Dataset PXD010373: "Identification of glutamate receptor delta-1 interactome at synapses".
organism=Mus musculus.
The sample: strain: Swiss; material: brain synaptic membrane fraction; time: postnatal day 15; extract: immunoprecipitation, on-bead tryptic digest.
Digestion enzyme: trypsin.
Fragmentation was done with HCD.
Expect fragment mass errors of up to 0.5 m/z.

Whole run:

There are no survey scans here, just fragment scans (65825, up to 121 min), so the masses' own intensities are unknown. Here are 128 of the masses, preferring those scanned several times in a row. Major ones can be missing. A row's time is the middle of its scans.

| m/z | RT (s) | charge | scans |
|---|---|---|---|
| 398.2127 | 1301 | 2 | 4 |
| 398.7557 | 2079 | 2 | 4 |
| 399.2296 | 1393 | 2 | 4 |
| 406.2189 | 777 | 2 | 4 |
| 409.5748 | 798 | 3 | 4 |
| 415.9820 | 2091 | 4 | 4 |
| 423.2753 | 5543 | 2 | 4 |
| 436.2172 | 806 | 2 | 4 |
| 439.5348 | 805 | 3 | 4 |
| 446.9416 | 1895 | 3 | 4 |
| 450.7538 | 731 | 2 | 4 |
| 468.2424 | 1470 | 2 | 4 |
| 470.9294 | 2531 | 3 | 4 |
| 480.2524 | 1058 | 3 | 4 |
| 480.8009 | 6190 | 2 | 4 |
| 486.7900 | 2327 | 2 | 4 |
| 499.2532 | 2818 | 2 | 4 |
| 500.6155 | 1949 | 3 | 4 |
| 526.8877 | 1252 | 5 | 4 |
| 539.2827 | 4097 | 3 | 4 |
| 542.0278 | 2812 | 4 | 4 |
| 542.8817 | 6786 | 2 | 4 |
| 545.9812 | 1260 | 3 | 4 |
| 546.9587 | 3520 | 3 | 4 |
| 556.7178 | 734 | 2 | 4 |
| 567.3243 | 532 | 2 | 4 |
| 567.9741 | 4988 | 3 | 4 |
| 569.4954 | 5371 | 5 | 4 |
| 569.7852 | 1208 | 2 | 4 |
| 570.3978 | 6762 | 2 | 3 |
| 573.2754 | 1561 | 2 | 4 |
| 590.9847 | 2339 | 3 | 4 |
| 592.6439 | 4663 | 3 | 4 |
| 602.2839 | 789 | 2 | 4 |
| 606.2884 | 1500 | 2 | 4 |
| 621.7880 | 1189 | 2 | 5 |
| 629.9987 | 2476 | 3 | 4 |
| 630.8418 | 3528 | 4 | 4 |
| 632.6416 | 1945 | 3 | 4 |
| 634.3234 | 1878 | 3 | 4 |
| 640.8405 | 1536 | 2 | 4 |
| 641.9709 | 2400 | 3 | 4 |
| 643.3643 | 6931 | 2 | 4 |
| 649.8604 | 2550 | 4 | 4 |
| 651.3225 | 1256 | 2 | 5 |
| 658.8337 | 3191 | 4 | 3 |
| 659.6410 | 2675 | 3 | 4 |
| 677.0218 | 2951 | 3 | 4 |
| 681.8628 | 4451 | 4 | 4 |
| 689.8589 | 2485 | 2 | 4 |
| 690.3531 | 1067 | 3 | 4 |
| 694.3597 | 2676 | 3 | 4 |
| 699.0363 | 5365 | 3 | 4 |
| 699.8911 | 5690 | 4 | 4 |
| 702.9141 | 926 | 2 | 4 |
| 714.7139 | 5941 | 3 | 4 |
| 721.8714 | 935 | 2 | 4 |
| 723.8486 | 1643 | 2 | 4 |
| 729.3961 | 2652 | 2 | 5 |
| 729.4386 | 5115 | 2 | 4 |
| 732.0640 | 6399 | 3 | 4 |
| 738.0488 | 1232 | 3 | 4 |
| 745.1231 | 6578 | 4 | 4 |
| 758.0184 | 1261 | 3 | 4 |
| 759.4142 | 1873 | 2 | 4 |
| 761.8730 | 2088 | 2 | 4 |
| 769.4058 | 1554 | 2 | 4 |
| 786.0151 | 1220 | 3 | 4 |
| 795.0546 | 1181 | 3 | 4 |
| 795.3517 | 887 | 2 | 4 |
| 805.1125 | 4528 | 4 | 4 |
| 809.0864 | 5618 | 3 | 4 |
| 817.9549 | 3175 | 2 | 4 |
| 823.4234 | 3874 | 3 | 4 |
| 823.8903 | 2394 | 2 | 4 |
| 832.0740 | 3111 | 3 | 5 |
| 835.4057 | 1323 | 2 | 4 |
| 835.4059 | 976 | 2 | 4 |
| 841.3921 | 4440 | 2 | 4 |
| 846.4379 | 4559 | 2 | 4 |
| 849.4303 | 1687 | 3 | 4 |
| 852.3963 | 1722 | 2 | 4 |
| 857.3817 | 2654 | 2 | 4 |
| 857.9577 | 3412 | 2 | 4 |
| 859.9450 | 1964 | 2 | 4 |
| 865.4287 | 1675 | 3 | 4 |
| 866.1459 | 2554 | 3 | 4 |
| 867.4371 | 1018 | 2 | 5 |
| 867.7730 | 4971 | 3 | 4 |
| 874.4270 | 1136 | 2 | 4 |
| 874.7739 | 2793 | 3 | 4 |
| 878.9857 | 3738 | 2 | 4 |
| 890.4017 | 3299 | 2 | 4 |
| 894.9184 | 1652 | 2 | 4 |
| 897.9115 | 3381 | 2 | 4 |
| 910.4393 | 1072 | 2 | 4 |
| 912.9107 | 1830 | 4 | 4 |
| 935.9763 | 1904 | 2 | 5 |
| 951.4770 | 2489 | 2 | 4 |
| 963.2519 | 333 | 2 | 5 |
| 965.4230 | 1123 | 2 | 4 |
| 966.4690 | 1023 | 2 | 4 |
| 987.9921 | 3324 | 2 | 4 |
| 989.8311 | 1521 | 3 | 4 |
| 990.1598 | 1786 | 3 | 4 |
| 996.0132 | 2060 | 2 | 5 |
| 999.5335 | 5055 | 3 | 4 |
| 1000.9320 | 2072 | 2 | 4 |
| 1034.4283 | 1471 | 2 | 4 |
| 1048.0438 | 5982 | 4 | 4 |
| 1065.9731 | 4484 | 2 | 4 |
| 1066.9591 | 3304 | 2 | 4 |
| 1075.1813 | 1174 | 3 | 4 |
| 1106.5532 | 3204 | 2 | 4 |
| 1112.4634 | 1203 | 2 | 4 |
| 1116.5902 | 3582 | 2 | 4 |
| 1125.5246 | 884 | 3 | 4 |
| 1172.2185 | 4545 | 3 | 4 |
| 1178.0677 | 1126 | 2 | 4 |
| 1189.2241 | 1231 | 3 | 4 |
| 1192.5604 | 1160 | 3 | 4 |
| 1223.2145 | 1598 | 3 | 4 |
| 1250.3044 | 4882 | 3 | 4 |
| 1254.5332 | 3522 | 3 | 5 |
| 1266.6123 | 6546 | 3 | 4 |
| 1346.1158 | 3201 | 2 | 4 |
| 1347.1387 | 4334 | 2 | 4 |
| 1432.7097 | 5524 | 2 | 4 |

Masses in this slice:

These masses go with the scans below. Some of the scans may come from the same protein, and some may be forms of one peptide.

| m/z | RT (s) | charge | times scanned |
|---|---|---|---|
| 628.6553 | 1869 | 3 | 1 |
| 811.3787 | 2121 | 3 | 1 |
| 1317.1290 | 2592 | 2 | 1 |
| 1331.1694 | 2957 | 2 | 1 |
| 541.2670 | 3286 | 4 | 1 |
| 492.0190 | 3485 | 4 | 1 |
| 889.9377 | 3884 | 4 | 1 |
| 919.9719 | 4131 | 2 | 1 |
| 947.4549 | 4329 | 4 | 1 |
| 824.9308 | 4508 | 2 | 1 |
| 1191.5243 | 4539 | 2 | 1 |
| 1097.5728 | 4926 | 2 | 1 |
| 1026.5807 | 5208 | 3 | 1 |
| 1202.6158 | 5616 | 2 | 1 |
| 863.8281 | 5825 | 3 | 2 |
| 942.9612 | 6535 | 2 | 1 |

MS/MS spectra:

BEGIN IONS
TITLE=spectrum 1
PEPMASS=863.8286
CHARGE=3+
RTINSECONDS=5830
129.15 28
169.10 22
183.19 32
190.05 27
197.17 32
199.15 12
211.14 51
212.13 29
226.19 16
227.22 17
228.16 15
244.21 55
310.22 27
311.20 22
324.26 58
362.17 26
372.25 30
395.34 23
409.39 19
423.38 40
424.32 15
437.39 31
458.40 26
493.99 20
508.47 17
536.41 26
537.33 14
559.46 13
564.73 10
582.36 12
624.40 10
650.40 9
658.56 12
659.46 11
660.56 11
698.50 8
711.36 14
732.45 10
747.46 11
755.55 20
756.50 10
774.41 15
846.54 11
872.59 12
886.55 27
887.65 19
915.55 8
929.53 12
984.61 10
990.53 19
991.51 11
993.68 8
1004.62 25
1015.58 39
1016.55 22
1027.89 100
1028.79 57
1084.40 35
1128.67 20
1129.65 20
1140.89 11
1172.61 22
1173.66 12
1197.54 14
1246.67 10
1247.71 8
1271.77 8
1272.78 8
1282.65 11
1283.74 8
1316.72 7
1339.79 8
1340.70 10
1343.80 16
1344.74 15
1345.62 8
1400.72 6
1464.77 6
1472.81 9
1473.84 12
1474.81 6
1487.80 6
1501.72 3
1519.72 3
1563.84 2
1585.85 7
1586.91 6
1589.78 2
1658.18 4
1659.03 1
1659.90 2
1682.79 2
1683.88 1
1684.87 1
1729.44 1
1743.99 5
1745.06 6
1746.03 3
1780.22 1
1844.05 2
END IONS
Assignment: VPLLLPNVSALESQIEMGNIVKPK
Estimated probability: 0.99
From: Reticulon-4 (Rtn4, Q99P72)
Fragment assignments: 244.21 = y_2 +PK, 372.25 = y_3 +K, 698.50 = y_6 +NIV, 755.55 = y_7 +G, 886.55 = y_8 +M, 1015.58 = y_9 +E, 1128.67 = y_10 +I, 1343.80 = y_12 +SQ, 1472.81 = y_13 +E, 1585.85 = y_14 +L, 1743.99 = y_16 +SA, 872.59 = y_16++, 1027.89 = y_19++ +PNV, 1084.40 = y_20++ +L, 1140.89 = y_21++ +L, 1197.54 = y_22++ +L, 197.17 = b_2 +VP, 310.22 = b_3 +L, 423.38 = b_4 +L, 536.41 = b_5 +L, 747.46 = b_7 +PN, 846.54 = b_8 +V, 1004.62 = b_10 +SA, 1246.67 = b_12 +LE, 129.15 = y_1-H2O, 226.19 = y_2-H2O, 915.55 = b_9-H2O, 1316.72 = b_13-NH3, 658.56 = b_13-H2O++, 169.10 = a_2, 395.34 = a_4, 508.47 = y_9++ or a_5, 424.32 = b_4 isotope, 756.50 = y_7 isotope, 887.65 = y_8 isotope, 1016.55 = y_9 isotope, 1247.71 = b_12 isotope, 1344.74 = y_12 isotope, 1586.91 = y_14 isotope, 1745.06 = y_16 isotope

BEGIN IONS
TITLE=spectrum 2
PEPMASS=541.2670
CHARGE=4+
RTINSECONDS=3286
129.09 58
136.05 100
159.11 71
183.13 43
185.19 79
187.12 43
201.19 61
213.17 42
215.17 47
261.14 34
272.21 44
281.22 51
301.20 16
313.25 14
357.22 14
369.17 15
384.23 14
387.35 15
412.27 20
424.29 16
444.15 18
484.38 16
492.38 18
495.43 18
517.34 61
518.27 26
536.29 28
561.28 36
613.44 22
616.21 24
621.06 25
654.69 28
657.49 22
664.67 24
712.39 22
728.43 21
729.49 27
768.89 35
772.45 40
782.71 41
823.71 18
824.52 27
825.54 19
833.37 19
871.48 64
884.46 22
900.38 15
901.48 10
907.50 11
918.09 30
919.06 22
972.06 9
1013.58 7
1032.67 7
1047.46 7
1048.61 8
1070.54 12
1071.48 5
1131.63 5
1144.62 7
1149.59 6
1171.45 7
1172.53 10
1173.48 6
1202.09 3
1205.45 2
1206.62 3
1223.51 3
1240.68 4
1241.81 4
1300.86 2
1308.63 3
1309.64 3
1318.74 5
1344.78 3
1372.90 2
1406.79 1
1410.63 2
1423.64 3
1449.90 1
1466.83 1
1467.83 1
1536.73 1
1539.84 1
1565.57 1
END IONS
Assignment: VDLGLQIDHTGHDMLPNMR
Estimated probability: 0.99
From: Tau-tubulin kinase 2 (Ttbk2, Q3UVR3)
Fragment assignments: 517.34 = y_4, 1013.58 = y_8, 1070.54 = y_9 +G, 1171.45 = y_10 +T, 1308.63 = y_11 +H, 654.69 = y_11++, 1423.64 = y_12 +D, 712.39 = y_12++, 1536.73 = y_13 +I, 768.89 = y_13++, 833.37 = y_14++ +Q, 918.09 = y_16++ +GL, 215.17 = b_2 +VD, 1149.59 = b_11, 823.71 = b_15++, 1131.63 = b_11-H2O, 187.12 = a_2, 357.22 = a_4, 518.27 = y_4 isotope, 1071.48 = y_9 isotope, 1309.64 = y_11 isotope

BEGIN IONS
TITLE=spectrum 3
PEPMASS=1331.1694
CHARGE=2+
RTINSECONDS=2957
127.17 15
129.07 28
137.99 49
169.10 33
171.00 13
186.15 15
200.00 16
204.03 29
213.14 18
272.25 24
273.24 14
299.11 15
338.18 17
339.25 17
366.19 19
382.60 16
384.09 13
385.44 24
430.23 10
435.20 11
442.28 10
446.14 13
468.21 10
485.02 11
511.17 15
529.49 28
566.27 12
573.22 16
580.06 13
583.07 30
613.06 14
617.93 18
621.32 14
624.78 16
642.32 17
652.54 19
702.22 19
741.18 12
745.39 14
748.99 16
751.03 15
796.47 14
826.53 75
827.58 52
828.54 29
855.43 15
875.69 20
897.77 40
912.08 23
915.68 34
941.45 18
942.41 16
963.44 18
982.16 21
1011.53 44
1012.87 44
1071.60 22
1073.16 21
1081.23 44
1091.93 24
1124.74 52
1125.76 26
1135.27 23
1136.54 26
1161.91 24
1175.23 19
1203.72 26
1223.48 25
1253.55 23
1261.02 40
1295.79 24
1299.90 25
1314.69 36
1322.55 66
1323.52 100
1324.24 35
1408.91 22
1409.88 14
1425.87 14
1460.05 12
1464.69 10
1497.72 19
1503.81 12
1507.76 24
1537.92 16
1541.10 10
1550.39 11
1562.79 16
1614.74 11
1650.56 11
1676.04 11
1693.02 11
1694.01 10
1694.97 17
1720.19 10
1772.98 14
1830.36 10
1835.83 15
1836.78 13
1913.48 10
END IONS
Assignment: AATEEENSHGQVNGILNAPSLGSPIR
Estimated probability: 0.98
From: Tau-tubulin kinase 2 (Ttbk2, Q3UVR3)
Fragment assignments: 385.44 = y_3 +PIR, 529.49 = y_5 +GS, 642.32 = y_6 +L, 826.53 = y_8 +PS, 897.77 = y_9 +A, 1011.53 = y_10 +N, 1124.74 = y_11 +L, 1408.91 = y_14 +NGI, 1507.76 = y_15 +V, 1693.02 = y_17 +GQ, 915.68 = y_18++ +H, 1295.79 = y_25++, 745.39 = b_7, 1253.55 = b_12, 1537.92 = b_15 +NGI, 1835.83 = b_18 +LNA, 1676.04 = y_17-NH3, 1136.54 = b_11-H2O, 941.45 = a_9, 1322.55 = p-H2O++, 827.58 = y_8 isotope, 1125.76 = y_11 isotope, 1409.88 = y_14 isotope, 1694.01 = y_17 isotope, 1836.78 = b_18 isotope

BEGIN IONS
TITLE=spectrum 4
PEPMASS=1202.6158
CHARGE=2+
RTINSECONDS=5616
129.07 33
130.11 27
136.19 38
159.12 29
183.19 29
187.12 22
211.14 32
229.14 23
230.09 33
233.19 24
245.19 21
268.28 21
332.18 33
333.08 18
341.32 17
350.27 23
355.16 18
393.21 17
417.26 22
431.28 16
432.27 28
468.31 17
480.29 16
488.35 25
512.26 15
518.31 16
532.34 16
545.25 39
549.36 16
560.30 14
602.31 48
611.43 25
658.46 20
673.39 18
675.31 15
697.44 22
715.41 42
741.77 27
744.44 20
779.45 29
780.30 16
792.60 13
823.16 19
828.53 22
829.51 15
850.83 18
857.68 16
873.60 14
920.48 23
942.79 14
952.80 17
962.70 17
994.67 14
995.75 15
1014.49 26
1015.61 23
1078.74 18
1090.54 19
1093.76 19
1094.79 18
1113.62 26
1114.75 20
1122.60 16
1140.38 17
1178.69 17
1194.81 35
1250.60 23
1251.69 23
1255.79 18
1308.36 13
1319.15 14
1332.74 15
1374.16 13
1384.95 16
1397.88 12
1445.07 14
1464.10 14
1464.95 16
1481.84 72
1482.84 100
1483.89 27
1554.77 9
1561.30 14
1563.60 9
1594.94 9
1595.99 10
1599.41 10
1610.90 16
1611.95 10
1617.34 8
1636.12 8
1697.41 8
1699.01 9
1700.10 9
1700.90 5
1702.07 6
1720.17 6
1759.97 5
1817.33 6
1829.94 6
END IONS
Assignment: YSVVEESEPGTLVGNVAQDLGLK
Estimated probability: 0.99
From: Protocadherin gamma-C5 (Pcdhgc5, Q91XW9)
Fragment assignments: 545.25 = y_5, 673.39 = y_6 +Q, 744.44 = y_7 +A, 1014.49 = y_10 +GNV, 1113.62 = y_11 +V, 1384.95 = y_14 +GTL, 1481.84 = y_15 +P, 1610.90 = y_16 +E, 350.27 = b_3 +YSV, 129.07 = y_1-H2O, 233.19 = b_2-H2O, 332.18 = b_3-H2O, 431.28 = b_4-H2O, 560.30 = b_5-H2O, 1114.75 = y_11 isotope, 1611.95 = y_16 isotope

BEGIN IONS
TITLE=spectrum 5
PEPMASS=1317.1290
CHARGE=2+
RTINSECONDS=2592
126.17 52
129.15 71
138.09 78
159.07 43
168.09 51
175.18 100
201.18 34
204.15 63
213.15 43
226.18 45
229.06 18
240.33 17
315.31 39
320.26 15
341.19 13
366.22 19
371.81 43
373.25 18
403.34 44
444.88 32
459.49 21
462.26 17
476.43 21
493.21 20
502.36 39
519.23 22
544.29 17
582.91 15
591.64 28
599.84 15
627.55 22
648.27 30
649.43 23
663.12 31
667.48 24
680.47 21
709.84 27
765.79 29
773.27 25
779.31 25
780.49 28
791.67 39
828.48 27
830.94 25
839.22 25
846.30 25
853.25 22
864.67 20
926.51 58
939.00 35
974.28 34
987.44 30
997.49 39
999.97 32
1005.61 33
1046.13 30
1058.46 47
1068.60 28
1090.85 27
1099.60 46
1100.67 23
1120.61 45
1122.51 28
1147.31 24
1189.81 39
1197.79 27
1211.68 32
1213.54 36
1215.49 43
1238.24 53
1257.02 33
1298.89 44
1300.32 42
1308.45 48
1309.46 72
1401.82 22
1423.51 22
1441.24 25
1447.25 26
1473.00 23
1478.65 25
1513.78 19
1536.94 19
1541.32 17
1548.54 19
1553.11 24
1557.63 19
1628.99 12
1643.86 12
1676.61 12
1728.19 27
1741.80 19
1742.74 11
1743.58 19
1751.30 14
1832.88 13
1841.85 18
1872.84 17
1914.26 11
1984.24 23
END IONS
Assignment: LVKEGEHVIDQGDDGDNFYVIDR
Estimated probability: 0.90
From: cAMP-dependent protein kinase type II-beta regulatory subunit (Prkar2b, P31324)
Fragment assignments: 175.18 = y_1 +R, 403.34 = y_3 +ID, 502.36 = y_4 +V, 926.51 = y_7 +NFY, 1213.54 = y_10 +DGD, 1513.78 = y_13 +QGD, 1741.80 = y_15 +ID, 1147.31 = y_20++, 213.15 = b_2 +LV, 341.19 = b_3 +K, 1005.61 = b_9, 1120.61 = b_10 +D, 1308.45 = p-H2O++, 1742.74 = y_15 isotope

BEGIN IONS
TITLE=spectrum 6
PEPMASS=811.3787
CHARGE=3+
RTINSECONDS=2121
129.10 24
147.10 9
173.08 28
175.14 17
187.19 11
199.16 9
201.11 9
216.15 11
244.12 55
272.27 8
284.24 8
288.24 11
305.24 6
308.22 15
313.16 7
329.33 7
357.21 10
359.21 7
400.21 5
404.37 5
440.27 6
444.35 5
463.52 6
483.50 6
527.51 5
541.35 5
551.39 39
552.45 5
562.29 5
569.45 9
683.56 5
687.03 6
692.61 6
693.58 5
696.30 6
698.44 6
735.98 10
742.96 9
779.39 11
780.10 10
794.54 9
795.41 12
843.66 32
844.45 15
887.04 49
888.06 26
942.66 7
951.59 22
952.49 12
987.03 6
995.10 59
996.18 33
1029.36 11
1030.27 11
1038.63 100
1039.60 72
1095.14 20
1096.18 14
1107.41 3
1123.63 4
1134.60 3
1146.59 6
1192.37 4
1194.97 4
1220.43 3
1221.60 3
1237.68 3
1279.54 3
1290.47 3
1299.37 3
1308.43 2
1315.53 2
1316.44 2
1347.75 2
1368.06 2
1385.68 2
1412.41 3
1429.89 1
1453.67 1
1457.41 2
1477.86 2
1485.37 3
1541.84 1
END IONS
Assignment: DGALSSESGASSSSYSGESLRELR
Estimated probability: 0.99
From: Coiled-coil domain-containing protein 177 (Ccdc177, Q3UHB8)
Fragment assignments: 175.14 = y_1 +R, 288.24 = y_2 +L, 692.61 = y_12++, 735.98 = y_13++ +S, 779.39 = y_14++ +S, 843.66 = y_16++ +GA, 887.04 = y_17++ +S, 951.59 = y_18++ +E, 995.10 = y_19++ +S, 1038.63 = y_20++ +S, 1095.14 = y_21++ +L, 173.08 = b_2 +DG, 244.12 = b_3 +A, 357.21 = b_4 +L, 444.35 = b_5 +S, 400.21 = y_3-NH3, 216.15 = a_3

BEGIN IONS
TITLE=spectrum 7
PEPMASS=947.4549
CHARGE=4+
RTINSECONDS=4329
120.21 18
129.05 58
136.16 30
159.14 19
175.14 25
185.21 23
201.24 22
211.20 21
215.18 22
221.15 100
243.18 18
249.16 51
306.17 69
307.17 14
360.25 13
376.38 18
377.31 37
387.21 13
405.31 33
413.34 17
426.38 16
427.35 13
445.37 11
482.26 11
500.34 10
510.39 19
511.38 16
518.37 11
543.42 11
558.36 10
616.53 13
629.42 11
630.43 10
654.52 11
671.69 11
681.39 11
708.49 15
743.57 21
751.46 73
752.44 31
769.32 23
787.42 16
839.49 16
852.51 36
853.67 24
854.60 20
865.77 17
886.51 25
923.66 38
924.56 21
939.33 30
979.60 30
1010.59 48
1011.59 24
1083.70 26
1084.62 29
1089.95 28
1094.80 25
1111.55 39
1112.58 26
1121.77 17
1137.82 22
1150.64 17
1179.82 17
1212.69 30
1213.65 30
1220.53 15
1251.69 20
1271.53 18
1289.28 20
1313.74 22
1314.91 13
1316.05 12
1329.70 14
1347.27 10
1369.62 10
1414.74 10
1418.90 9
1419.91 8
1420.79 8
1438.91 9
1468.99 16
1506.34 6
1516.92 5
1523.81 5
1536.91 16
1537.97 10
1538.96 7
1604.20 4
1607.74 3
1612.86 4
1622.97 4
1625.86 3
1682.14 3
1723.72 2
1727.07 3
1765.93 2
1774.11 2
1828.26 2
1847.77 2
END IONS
Assignment: TFGVIESDPFDWEKSGTDGSLTTTTTSATPQLHTR selected as M+3
Estimated probability: 0.98
From: Tau-tubulin kinase 2 (Ttbk2, Q3UVR3)
Fragment assignments: 175.14 = y_1 +R, 413.34 = y_3 +HT, 654.52 = y_5 +QL, 751.46 = y_6 +P, 376.38 = y_6++, 852.51 = y_7 +T, 923.66 = y_8 +A, 1010.59 = y_9 +S, 1111.55 = y_10 +T, 1212.69 = y_11 +T, 1313.74 = y_12 +T, 1414.74 = y_13 +T, 249.16 = b_2 +TF, 306.17 = b_3 +G, 405.31 = b_4 +V, 518.37 = b_5 +I, 1523.81 = b_13, 1516.92 = y_28-H2O++, 387.21 = b_4-H2O, 500.34 = b_5-H2O, 221.15 = a_2, 120.21 = immonium F, 159.14 = immonium W, 752.44 = y_6 isotope, 853.67 = y_7 isotope, 924.56 = y_8 isotope, 1011.59 = y_9 isotope, 1112.58 = y_10 isotope, 1314.91 = y_12 isotope

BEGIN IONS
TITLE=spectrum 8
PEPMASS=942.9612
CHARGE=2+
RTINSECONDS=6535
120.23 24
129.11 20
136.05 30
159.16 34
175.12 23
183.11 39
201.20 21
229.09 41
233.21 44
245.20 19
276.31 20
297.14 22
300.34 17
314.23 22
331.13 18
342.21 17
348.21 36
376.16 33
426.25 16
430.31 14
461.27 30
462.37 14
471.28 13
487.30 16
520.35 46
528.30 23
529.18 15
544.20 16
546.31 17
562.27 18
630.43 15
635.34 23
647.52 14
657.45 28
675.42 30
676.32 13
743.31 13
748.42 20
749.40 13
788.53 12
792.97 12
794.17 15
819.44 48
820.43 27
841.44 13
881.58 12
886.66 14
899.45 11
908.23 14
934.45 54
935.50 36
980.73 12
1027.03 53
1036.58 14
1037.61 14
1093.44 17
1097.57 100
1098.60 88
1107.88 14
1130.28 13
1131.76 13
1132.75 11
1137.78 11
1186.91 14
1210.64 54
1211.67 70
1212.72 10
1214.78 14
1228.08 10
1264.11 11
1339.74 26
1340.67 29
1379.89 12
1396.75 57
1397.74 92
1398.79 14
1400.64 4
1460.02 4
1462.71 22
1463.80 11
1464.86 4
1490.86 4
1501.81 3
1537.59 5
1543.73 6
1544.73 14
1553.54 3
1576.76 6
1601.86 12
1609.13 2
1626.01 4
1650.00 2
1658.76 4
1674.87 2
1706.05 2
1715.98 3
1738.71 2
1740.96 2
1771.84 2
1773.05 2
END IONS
Assignment: IGGGGFGEIYDALDMLTR
Estimated probability: 0.99
From: Tau-tubulin kinase 2 (Ttbk2, Q3UVR3)
Fragment assignments: 175.12 = y_1 +R, 276.31 = y_2 +T, 520.35 = y_4 +ML, 635.34 = y_5 +D, 748.42 = y_6 +L, 819.44 = y_7 +A, 1097.57 = y_9 +YD, 1210.64 = y_10 +I, 1339.74 = y_11 +E, 1396.75 = y_12 +G, 1543.73 = y_13 +F, 1771.84 = y_17, 886.66 = y_17++, 342.21 = b_5, 546.31 = b_7 +FG, 675.42 = b_8 +E, 788.53 = b_9 +I, 471.28 = b_6-H2O, 528.30 = b_7-H2O, 657.45 = b_8-H2O, 314.23 = a_5, 461.27 = a_6, 120.23 = immonium F, 136.05 = immonium Y, 676.32 = b_8 isotope, 820.43 = y_7 isotope, 1098.60 = y_9 isotope

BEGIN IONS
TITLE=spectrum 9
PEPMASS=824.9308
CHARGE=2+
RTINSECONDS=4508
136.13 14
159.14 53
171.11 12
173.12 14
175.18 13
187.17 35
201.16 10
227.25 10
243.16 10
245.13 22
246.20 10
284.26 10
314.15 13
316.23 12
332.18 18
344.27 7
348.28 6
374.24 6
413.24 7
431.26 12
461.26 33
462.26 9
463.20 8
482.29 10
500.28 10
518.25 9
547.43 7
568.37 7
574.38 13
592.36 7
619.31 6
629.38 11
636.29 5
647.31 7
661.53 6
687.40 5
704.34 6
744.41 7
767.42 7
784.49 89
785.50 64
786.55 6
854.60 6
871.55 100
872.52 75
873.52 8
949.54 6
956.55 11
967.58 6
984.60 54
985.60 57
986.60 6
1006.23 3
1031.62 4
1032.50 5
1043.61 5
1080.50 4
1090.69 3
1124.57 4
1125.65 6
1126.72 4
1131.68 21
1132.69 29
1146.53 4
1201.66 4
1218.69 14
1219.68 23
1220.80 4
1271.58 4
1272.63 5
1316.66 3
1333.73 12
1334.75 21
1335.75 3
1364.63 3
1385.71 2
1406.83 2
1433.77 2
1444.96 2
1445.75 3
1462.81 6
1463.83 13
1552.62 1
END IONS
Assignment: SVEDSFLSPIISQAR
Estimated probability: 0.99
From: Tau-tubulin kinase 2 (Ttbk2, Q3UVR3)
Fragment assignments: 175.18 = y_1 +R, 246.20 = y_2 +A, 374.24 = y_3 +Q, 461.26 = y_4 +S, 574.38 = y_5 +I, 687.40 = y_6 +I, 784.49 = y_7 +P, 871.55 = y_8 +S, 984.60 = y_9 +L, 1131.68 = y_10 +F, 1218.69 = y_11 +S, 1333.73 = y_12 +D, 1462.81 = y_13 +E, 187.17 = b_2 +SV, 316.23 = b_3 +E, 431.26 = b_4 +D, 518.25 = b_5 +S, 767.42 = y_7-NH3, 854.60 = y_8-NH3, 967.58 = y_9-NH3, 1201.66 = y_11-NH3, 1316.66 = y_12-NH3, 1445.75 = y_13-NH3, 413.24 = b_4-H2O, 500.28 = b_5-H2O, 647.31 = b_6-H2O, 1385.71 = b_13-H2O, 159.14 = a_2, 462.26 = y_4 isotope

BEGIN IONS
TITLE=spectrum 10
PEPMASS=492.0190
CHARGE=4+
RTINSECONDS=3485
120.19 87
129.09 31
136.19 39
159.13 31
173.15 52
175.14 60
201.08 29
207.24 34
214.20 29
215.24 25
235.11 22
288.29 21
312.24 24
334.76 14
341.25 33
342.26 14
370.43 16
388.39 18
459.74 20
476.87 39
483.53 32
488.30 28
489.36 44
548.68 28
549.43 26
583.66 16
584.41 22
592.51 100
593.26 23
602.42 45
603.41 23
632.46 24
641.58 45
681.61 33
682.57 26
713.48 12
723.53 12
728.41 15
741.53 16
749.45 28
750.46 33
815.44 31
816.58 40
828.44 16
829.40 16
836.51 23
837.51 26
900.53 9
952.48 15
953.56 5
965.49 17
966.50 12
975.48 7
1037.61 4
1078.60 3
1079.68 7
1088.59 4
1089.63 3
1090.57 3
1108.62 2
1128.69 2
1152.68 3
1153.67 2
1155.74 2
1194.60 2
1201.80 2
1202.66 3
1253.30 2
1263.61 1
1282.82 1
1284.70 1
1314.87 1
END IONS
Assignment: QILESIESIHSVGFLHR
Estimated probability: 0.99
From: Tau-tubulin kinase 2 (Ttbk2, Q3UVR3)
Fragment assignments: 175.14 = y_1 +R, 312.24 = y_2 +H, 728.41 = y_6, 815.44 = y_7 +S, 952.48 = y_8 +H, 476.87 = y_8++, 1152.68 = y_10 +SI, 641.58 = y_11++ +E, 741.53 = y_13++ +SI, 900.53 = b_8, 632.46 = y_11-H2O++, 214.20 = a_2, 120.19 = immonium F, 953.56 = y_8 isotope, 1153.67 = y_10 isotope

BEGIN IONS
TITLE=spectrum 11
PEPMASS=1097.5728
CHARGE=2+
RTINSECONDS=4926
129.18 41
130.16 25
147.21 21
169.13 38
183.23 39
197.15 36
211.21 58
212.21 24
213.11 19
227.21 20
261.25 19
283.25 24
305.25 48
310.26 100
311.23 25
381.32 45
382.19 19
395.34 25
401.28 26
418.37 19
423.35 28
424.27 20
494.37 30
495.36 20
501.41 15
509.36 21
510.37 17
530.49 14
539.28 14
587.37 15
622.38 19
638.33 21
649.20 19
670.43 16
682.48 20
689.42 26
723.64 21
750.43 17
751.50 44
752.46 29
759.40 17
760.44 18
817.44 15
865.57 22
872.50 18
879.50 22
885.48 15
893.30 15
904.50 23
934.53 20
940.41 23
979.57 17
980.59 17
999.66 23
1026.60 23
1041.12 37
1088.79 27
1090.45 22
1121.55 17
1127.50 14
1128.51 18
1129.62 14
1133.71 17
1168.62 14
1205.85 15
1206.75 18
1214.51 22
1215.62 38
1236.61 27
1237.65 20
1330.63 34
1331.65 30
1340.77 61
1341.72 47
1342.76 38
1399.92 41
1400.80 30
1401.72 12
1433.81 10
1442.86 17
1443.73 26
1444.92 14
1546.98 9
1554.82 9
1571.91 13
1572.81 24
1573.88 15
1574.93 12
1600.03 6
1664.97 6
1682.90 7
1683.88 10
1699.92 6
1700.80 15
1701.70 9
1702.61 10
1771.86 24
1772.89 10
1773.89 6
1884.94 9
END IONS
Assignment: IPVLAQEIDSTFESSSAISAK selected as M+1
Estimated probability: 0.98
From: Tau-tubulin kinase 2 (Ttbk2, Q3UVR3)
Fragment assignments: 147.21 = y_1 +K, 305.25 = y_3 +SA, 418.37 = y_4 +I, 750.43 = y_8, 879.50 = y_9 +E, 1026.60 = y_10 +F, 1127.50 = y_11 +T, 1214.51 = y_12 +S, 1442.86 = y_14 +ID, 1571.91 = y_15 +E, 1699.92 = y_16 +Q, 211.21 = b_2 +IP, 310.26 = b_3 +V, 423.35 = b_4 +L, 494.37 = b_5 +A, 622.38 = b_6 +Q, 751.50 = b_7 +E, 979.57 = b_9 +ID, 1443.73 = b_13, 129.18 = y_1-H2O, 401.28 = y_4-NH3, 1682.90 = y_16-NH3, 1600.03 = b_15-H2O, 183.23 = a_2, 395.34 = a_4, 1444.92 = b_13 isotope

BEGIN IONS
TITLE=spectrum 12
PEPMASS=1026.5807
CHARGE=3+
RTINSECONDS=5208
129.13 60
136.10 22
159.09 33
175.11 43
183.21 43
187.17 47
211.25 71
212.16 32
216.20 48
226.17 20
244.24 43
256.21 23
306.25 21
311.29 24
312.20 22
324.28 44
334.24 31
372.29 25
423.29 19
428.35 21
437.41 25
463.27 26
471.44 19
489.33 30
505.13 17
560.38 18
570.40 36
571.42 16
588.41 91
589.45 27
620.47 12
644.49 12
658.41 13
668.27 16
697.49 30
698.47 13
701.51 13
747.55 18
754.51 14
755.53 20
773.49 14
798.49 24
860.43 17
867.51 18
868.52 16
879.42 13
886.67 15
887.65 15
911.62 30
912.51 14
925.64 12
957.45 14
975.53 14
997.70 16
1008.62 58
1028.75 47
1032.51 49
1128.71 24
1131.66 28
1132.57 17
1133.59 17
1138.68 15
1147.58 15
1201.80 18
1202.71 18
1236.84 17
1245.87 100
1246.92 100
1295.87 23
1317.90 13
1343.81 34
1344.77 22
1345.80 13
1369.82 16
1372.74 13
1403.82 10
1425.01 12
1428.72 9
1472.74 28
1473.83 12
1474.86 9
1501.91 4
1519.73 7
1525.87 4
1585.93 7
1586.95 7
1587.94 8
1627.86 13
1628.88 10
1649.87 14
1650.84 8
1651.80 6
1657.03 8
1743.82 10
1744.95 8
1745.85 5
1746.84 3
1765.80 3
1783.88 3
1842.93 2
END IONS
Compared with scan 1, this peptide measures about 488.26 Da heavier. The peaks in common include that scan's y_3, y_6, y_7, y_8, y_10, y_12, y_13 and y_14. Moved by the same mass: that scan's b_3 to 798.49 (b_8 here).
Assignment: SSVSKVPLLLPNVSALESQIEMGNIVKPK
Estimated probability: 0.98
From: Reticulon-4 (Rtn4, Q99P72)
Fragment assignments: 244.24 = y_2 +PK, 372.29 = y_3 +K, 471.44 = y_4 +V, 698.47 = y_6 +NI, 755.53 = y_7 +G, 886.67 = y_8 +M, 1128.71 = y_10 +IE, 1343.81 = y_12 +SQ, 1472.74 = y_13 +E, 1585.93 = y_14 +L, 1657.03 = y_15 +A, 1842.93 = y_17 +VS, 1245.87 = y_23++, 175.11 = b_2 +SS, 489.33 = b_5 +VSK, 588.41 = b_6 +V, 798.49 = b_8 +PL, 975.53 = b_19++, 1032.51 = b_20++ +I, 129.13 = y_1-H2O, 226.17 = y_2-H2O, 1131.66 = y_21-H2O++, 1236.84 = y_23-H2O++, 256.21 = b_3-H2O, 570.40 = b_6-H2O, 1317.90 = b_13-NH3, 1587.94 = b_16-H2O, 560.38 = a_6, 911.62 = b_9 or b_18++, 997.70 = y_28+++ or y_9-H2O, 571.42 = b_6-H2O isotope, 589.45 = b_6 isotope, 1344.77 = y_12 isotope, 1473.83 = y_13 isotope, 1586.95 = y_14 isotope

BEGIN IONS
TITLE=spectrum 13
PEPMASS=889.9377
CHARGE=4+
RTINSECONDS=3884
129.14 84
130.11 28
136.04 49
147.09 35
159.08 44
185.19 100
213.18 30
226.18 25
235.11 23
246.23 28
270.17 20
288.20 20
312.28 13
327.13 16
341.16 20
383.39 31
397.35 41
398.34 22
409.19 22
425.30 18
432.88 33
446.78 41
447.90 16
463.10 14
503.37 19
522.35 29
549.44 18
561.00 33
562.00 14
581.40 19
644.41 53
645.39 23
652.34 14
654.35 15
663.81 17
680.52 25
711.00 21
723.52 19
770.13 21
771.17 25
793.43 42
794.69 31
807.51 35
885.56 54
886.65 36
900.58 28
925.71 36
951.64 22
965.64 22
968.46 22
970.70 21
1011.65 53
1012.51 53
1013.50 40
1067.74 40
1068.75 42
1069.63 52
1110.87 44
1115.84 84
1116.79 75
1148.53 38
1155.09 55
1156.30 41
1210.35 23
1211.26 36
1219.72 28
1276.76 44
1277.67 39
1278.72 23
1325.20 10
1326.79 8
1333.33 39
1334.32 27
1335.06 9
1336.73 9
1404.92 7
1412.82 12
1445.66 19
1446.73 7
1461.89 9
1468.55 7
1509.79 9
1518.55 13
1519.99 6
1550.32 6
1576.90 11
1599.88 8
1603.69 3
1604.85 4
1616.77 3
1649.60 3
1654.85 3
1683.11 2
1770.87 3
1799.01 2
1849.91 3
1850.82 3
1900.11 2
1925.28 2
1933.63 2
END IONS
Relative to scan 5, this peptide measures about 923.48 Da heavier. The peaks in common include scan 5's b_2 and b_3. Shifted by that mass: that scan's y_3 to 1326.79 (y_11 here), y_7 to 1849.91 (y_15 here).
Assignment: LVKEGEHVIDQGDDGDNFYVIDRGTFDIYVK
Estimated probability: 0.99
From: cAMP-dependent protein kinase type II-beta regulatory subunit (Prkar2b, P31324)
Fragment assignments: 147.09 = y_1 +K, 246.23 = y_2 +V, 409.19 = y_3 +Y, 522.35 = y_4 +I, 885.56 = y_7 +TFD, 1326.79 = y_11, 663.81 = y_11++, 1849.91 = y_15, 925.71 = y_15++, 1011.65 = y_17++ +GD, 1068.75 = y_18++ +D, 1155.09 = y_20++ +GD, 1276.76 = y_22++ +DQ, 1333.33 = y_23++ +I, 1148.53 = y_30+++, 213.18 = b_2 +LV, 341.16 = b_3 +K, 793.43 = b_7, 397.35 = b_7++, 446.78 = b_8++ +V, 503.37 = b_9++ +I, 561.00 = b_10++ +D, 711.00 = b_13++ +QGD, 1336.73 = b_24++, 1518.55 = b_27++ +TFD, 1012.51 = b_27+++, 129.14 = y_1-H2O, 1599.88 = y_28-H2O++, 185.19 = a_2, 1115.84 = y_29+++ or b_20++, 136.04 = immonium Y, 886.65 = y_7 isotope, 1850.82 = y_15 isotope

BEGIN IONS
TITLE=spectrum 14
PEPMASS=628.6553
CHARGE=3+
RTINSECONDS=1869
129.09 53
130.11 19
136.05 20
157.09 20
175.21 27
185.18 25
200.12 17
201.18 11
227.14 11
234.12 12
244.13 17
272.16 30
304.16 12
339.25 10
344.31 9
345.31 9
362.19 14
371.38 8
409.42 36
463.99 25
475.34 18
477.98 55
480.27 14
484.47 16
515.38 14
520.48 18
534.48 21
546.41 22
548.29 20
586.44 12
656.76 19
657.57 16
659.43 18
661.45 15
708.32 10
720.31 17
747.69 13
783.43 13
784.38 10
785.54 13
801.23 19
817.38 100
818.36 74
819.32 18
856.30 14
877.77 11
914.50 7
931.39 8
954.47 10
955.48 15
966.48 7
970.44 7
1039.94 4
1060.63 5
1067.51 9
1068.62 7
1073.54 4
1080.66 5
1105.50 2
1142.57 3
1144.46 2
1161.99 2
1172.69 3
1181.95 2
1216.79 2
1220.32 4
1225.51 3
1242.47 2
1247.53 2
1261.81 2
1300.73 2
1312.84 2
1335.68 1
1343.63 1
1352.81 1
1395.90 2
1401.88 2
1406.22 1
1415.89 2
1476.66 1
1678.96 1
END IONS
Assignment: LAVKEFEHLPGETEER
Estimated probability: 0.99
From: Tau-tubulin kinase 2 (Ttbk2, Q3UVR3)
Fragment assignments: 175.21 = y_1 +R, 304.16 = y_2 +E, 720.31 = y_6, 817.38 = y_7 +P, 1067.51 = y_9 +HL, 1343.63 = y_11 +FE, 801.23 = y_13++ +KE, 185.18 = b_2 +LA, 954.47 = b_8, 477.98 = b_8++, 157.09 = y_1-H2O or a_2, 409.42 = b_7++ or y_7++, 534.48 = y_9++ or b_9++, 1068.62 = y_9 isotope

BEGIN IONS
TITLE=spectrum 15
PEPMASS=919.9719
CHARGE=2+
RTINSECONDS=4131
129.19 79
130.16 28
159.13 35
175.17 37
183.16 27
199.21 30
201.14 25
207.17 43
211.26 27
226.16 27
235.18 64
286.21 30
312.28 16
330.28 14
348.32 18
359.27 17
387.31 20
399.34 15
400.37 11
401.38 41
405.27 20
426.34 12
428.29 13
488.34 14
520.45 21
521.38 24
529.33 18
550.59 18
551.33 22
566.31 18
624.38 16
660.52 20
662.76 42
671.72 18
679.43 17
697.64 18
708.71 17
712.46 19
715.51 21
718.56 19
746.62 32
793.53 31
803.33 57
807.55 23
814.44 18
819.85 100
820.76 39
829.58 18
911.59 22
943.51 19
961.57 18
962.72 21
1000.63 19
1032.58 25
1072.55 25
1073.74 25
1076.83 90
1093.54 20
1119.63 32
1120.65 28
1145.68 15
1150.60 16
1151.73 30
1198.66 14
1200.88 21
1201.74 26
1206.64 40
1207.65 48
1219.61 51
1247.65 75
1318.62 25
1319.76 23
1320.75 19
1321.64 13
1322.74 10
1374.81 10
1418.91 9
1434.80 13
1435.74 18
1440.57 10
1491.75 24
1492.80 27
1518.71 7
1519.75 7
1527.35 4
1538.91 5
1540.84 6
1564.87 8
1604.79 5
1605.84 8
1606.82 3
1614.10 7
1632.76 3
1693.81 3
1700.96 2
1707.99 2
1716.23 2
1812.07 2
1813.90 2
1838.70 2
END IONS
Assignment: SFLGDLSSASDKLIEEK
Estimated probability: 0.99
From: Tau-tubulin kinase 2 (Ttbk2, Q3UVR3)
Fragment assignments: 961.57 = y_8, 1032.58 = y_9 +A, 1119.63 = y_10 +S, 1206.64 = y_11 +S, 660.52 = y_12++ +L, 1491.75 = y_14 +GD, 746.62 = y_14++, 1604.79 = y_15 +L, 803.33 = y_15++, 235.18 = b_2 +SF, 348.32 = b_3 +L, 520.45 = b_5 +GD, 807.55 = b_8 +LSS, 129.19 = y_1-H2O, 943.51 = y_8-H2O, 330.28 = b_3-H2O, 207.17 = a_2, 387.31 = b_4-H2O or y_3-H2O, 405.27 = y_3 or b_4, 1434.80 = y_13 or b_14, 1120.65 = y_10 isotope, 1492.80 = y_14 isotope

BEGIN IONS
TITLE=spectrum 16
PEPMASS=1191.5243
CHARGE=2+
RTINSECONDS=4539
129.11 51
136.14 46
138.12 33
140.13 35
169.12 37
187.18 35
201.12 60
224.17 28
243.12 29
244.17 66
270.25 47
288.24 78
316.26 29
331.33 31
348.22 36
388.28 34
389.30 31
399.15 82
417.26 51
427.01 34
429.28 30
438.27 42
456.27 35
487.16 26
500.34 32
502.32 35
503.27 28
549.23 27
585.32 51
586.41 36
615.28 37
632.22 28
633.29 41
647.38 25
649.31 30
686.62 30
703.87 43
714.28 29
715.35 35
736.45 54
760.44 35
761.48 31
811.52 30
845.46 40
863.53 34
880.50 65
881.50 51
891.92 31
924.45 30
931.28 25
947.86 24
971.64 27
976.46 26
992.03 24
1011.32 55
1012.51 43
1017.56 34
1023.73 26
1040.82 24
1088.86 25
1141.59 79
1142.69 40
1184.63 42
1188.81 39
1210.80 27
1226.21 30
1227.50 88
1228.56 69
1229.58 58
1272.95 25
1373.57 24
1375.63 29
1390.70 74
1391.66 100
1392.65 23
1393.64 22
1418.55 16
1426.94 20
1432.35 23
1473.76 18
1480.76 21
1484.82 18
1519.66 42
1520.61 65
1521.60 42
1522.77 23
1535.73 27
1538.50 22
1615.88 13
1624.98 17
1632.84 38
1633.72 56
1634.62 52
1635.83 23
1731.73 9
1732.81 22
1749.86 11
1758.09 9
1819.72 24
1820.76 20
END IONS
Assignment: ESAEFSVLEYSEMGSSFNGSPK
Estimated probability: 0.99
From: Reticulon-4 (Rtn4, Q99P72)
Fragment assignments: 244.17 = y_2 +PK, 331.33 = y_3 +S, 388.28 = y_4 +G, 502.32 = y_5 +N, 649.31 = y_6 +F, 736.45 = y_7 +S, 880.50 = y_9 +GS, 1227.50 = y_12 +SEM, 1390.70 = y_13 +Y, 1519.66 = y_14 +E, 760.44 = y_14++, 1632.84 = y_15 +L, 1731.73 = y_16 +V, 288.24 = b_3 +ESA, 417.26 = b_4 +E, 863.53 = b_8, 129.11 = y_1-H2O, 1373.57 = y_13-NH3, 270.25 = b_3-H2O, 399.15 = b_4-H2O, 633.29 = b_6-H2O, 845.46 = b_8-H2O, 136.14 = immonium Y, 1228.56 = y_12 isotope

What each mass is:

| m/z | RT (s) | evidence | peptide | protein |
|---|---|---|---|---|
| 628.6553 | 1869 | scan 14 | LAVKEFEHLPGETEER | Ttbk2 |
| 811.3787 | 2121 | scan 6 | DGALSSESGASSSSYSGESLRELR | Ccdc177 |
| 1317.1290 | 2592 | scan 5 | LVKEGEHVIDQGDDGDNFYVIDR | Prkar2b |
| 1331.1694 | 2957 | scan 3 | AATEEENSHGQVNGILNAPSLGSPIR | Ttbk2 |
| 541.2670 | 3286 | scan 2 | VDLGLQIDHTGHDMLPNMR | Ttbk2 |
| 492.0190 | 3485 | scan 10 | QILESIESIHSVGFLHR | Ttbk2 |
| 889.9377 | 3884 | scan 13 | LVKEGEHVIDQGDDGDNFYVIDRGTFDIYVK | Prkar2b |
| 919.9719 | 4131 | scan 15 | SFLGDLSSASDKLIEEK | Ttbk2 |
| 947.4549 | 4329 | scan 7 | TFGVIESDPFDWEKSGTDGSLTTTTTSATPQLHTR selected as M+3 | Ttbk2 |
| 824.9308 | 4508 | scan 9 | SVEDSFLSPIISQAR | Ttbk2 |
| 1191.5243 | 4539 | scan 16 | ESAEFSVLEYSEMGSSFNGSPK | Rtn4 |
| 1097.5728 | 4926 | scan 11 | IPVLAQEIDSTFESSSAISAK selected as M+1 | Ttbk2 |
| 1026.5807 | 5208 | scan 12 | SSVSKVPLLLPNVSALESQIEMGNIVKPK | Rtn4 |
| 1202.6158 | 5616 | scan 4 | YSVVEESEPGTLVGNVAQDLGLK | Pcdhgc5 |
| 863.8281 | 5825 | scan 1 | VPLLLPNVSALESQIEMGNIVKPK | Rtn4 |
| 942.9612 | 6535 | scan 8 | IGGGGFGEIYDALDMLTR | Ttbk2 |

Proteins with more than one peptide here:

- Scans 1, 12 and 16: 3 peptides of Reticulon-4 (Rtn4, Q99P72). These scans cover residues 272-293 and 913-941 of its 1162 residues.
- Scans 2, 3, 7, 8, 9, 10, 11, 14 and 15: 9 peptides of Tau-tubulin kinase 2 (Ttbk2, Q3UVR3). These scans cover residues 27-44, 124-140, 286-320, 400-425, 728-746, 765-780, 944-964, 989-1005 and 1034-1048 of its 1243 residues.
- Scans 5 and 13: 2 peptides of cAMP-dependent protein kinase type II-beta regulatory subunit (Prkar2b, P31324). These scans cover residues 172-202 of its 416 residues.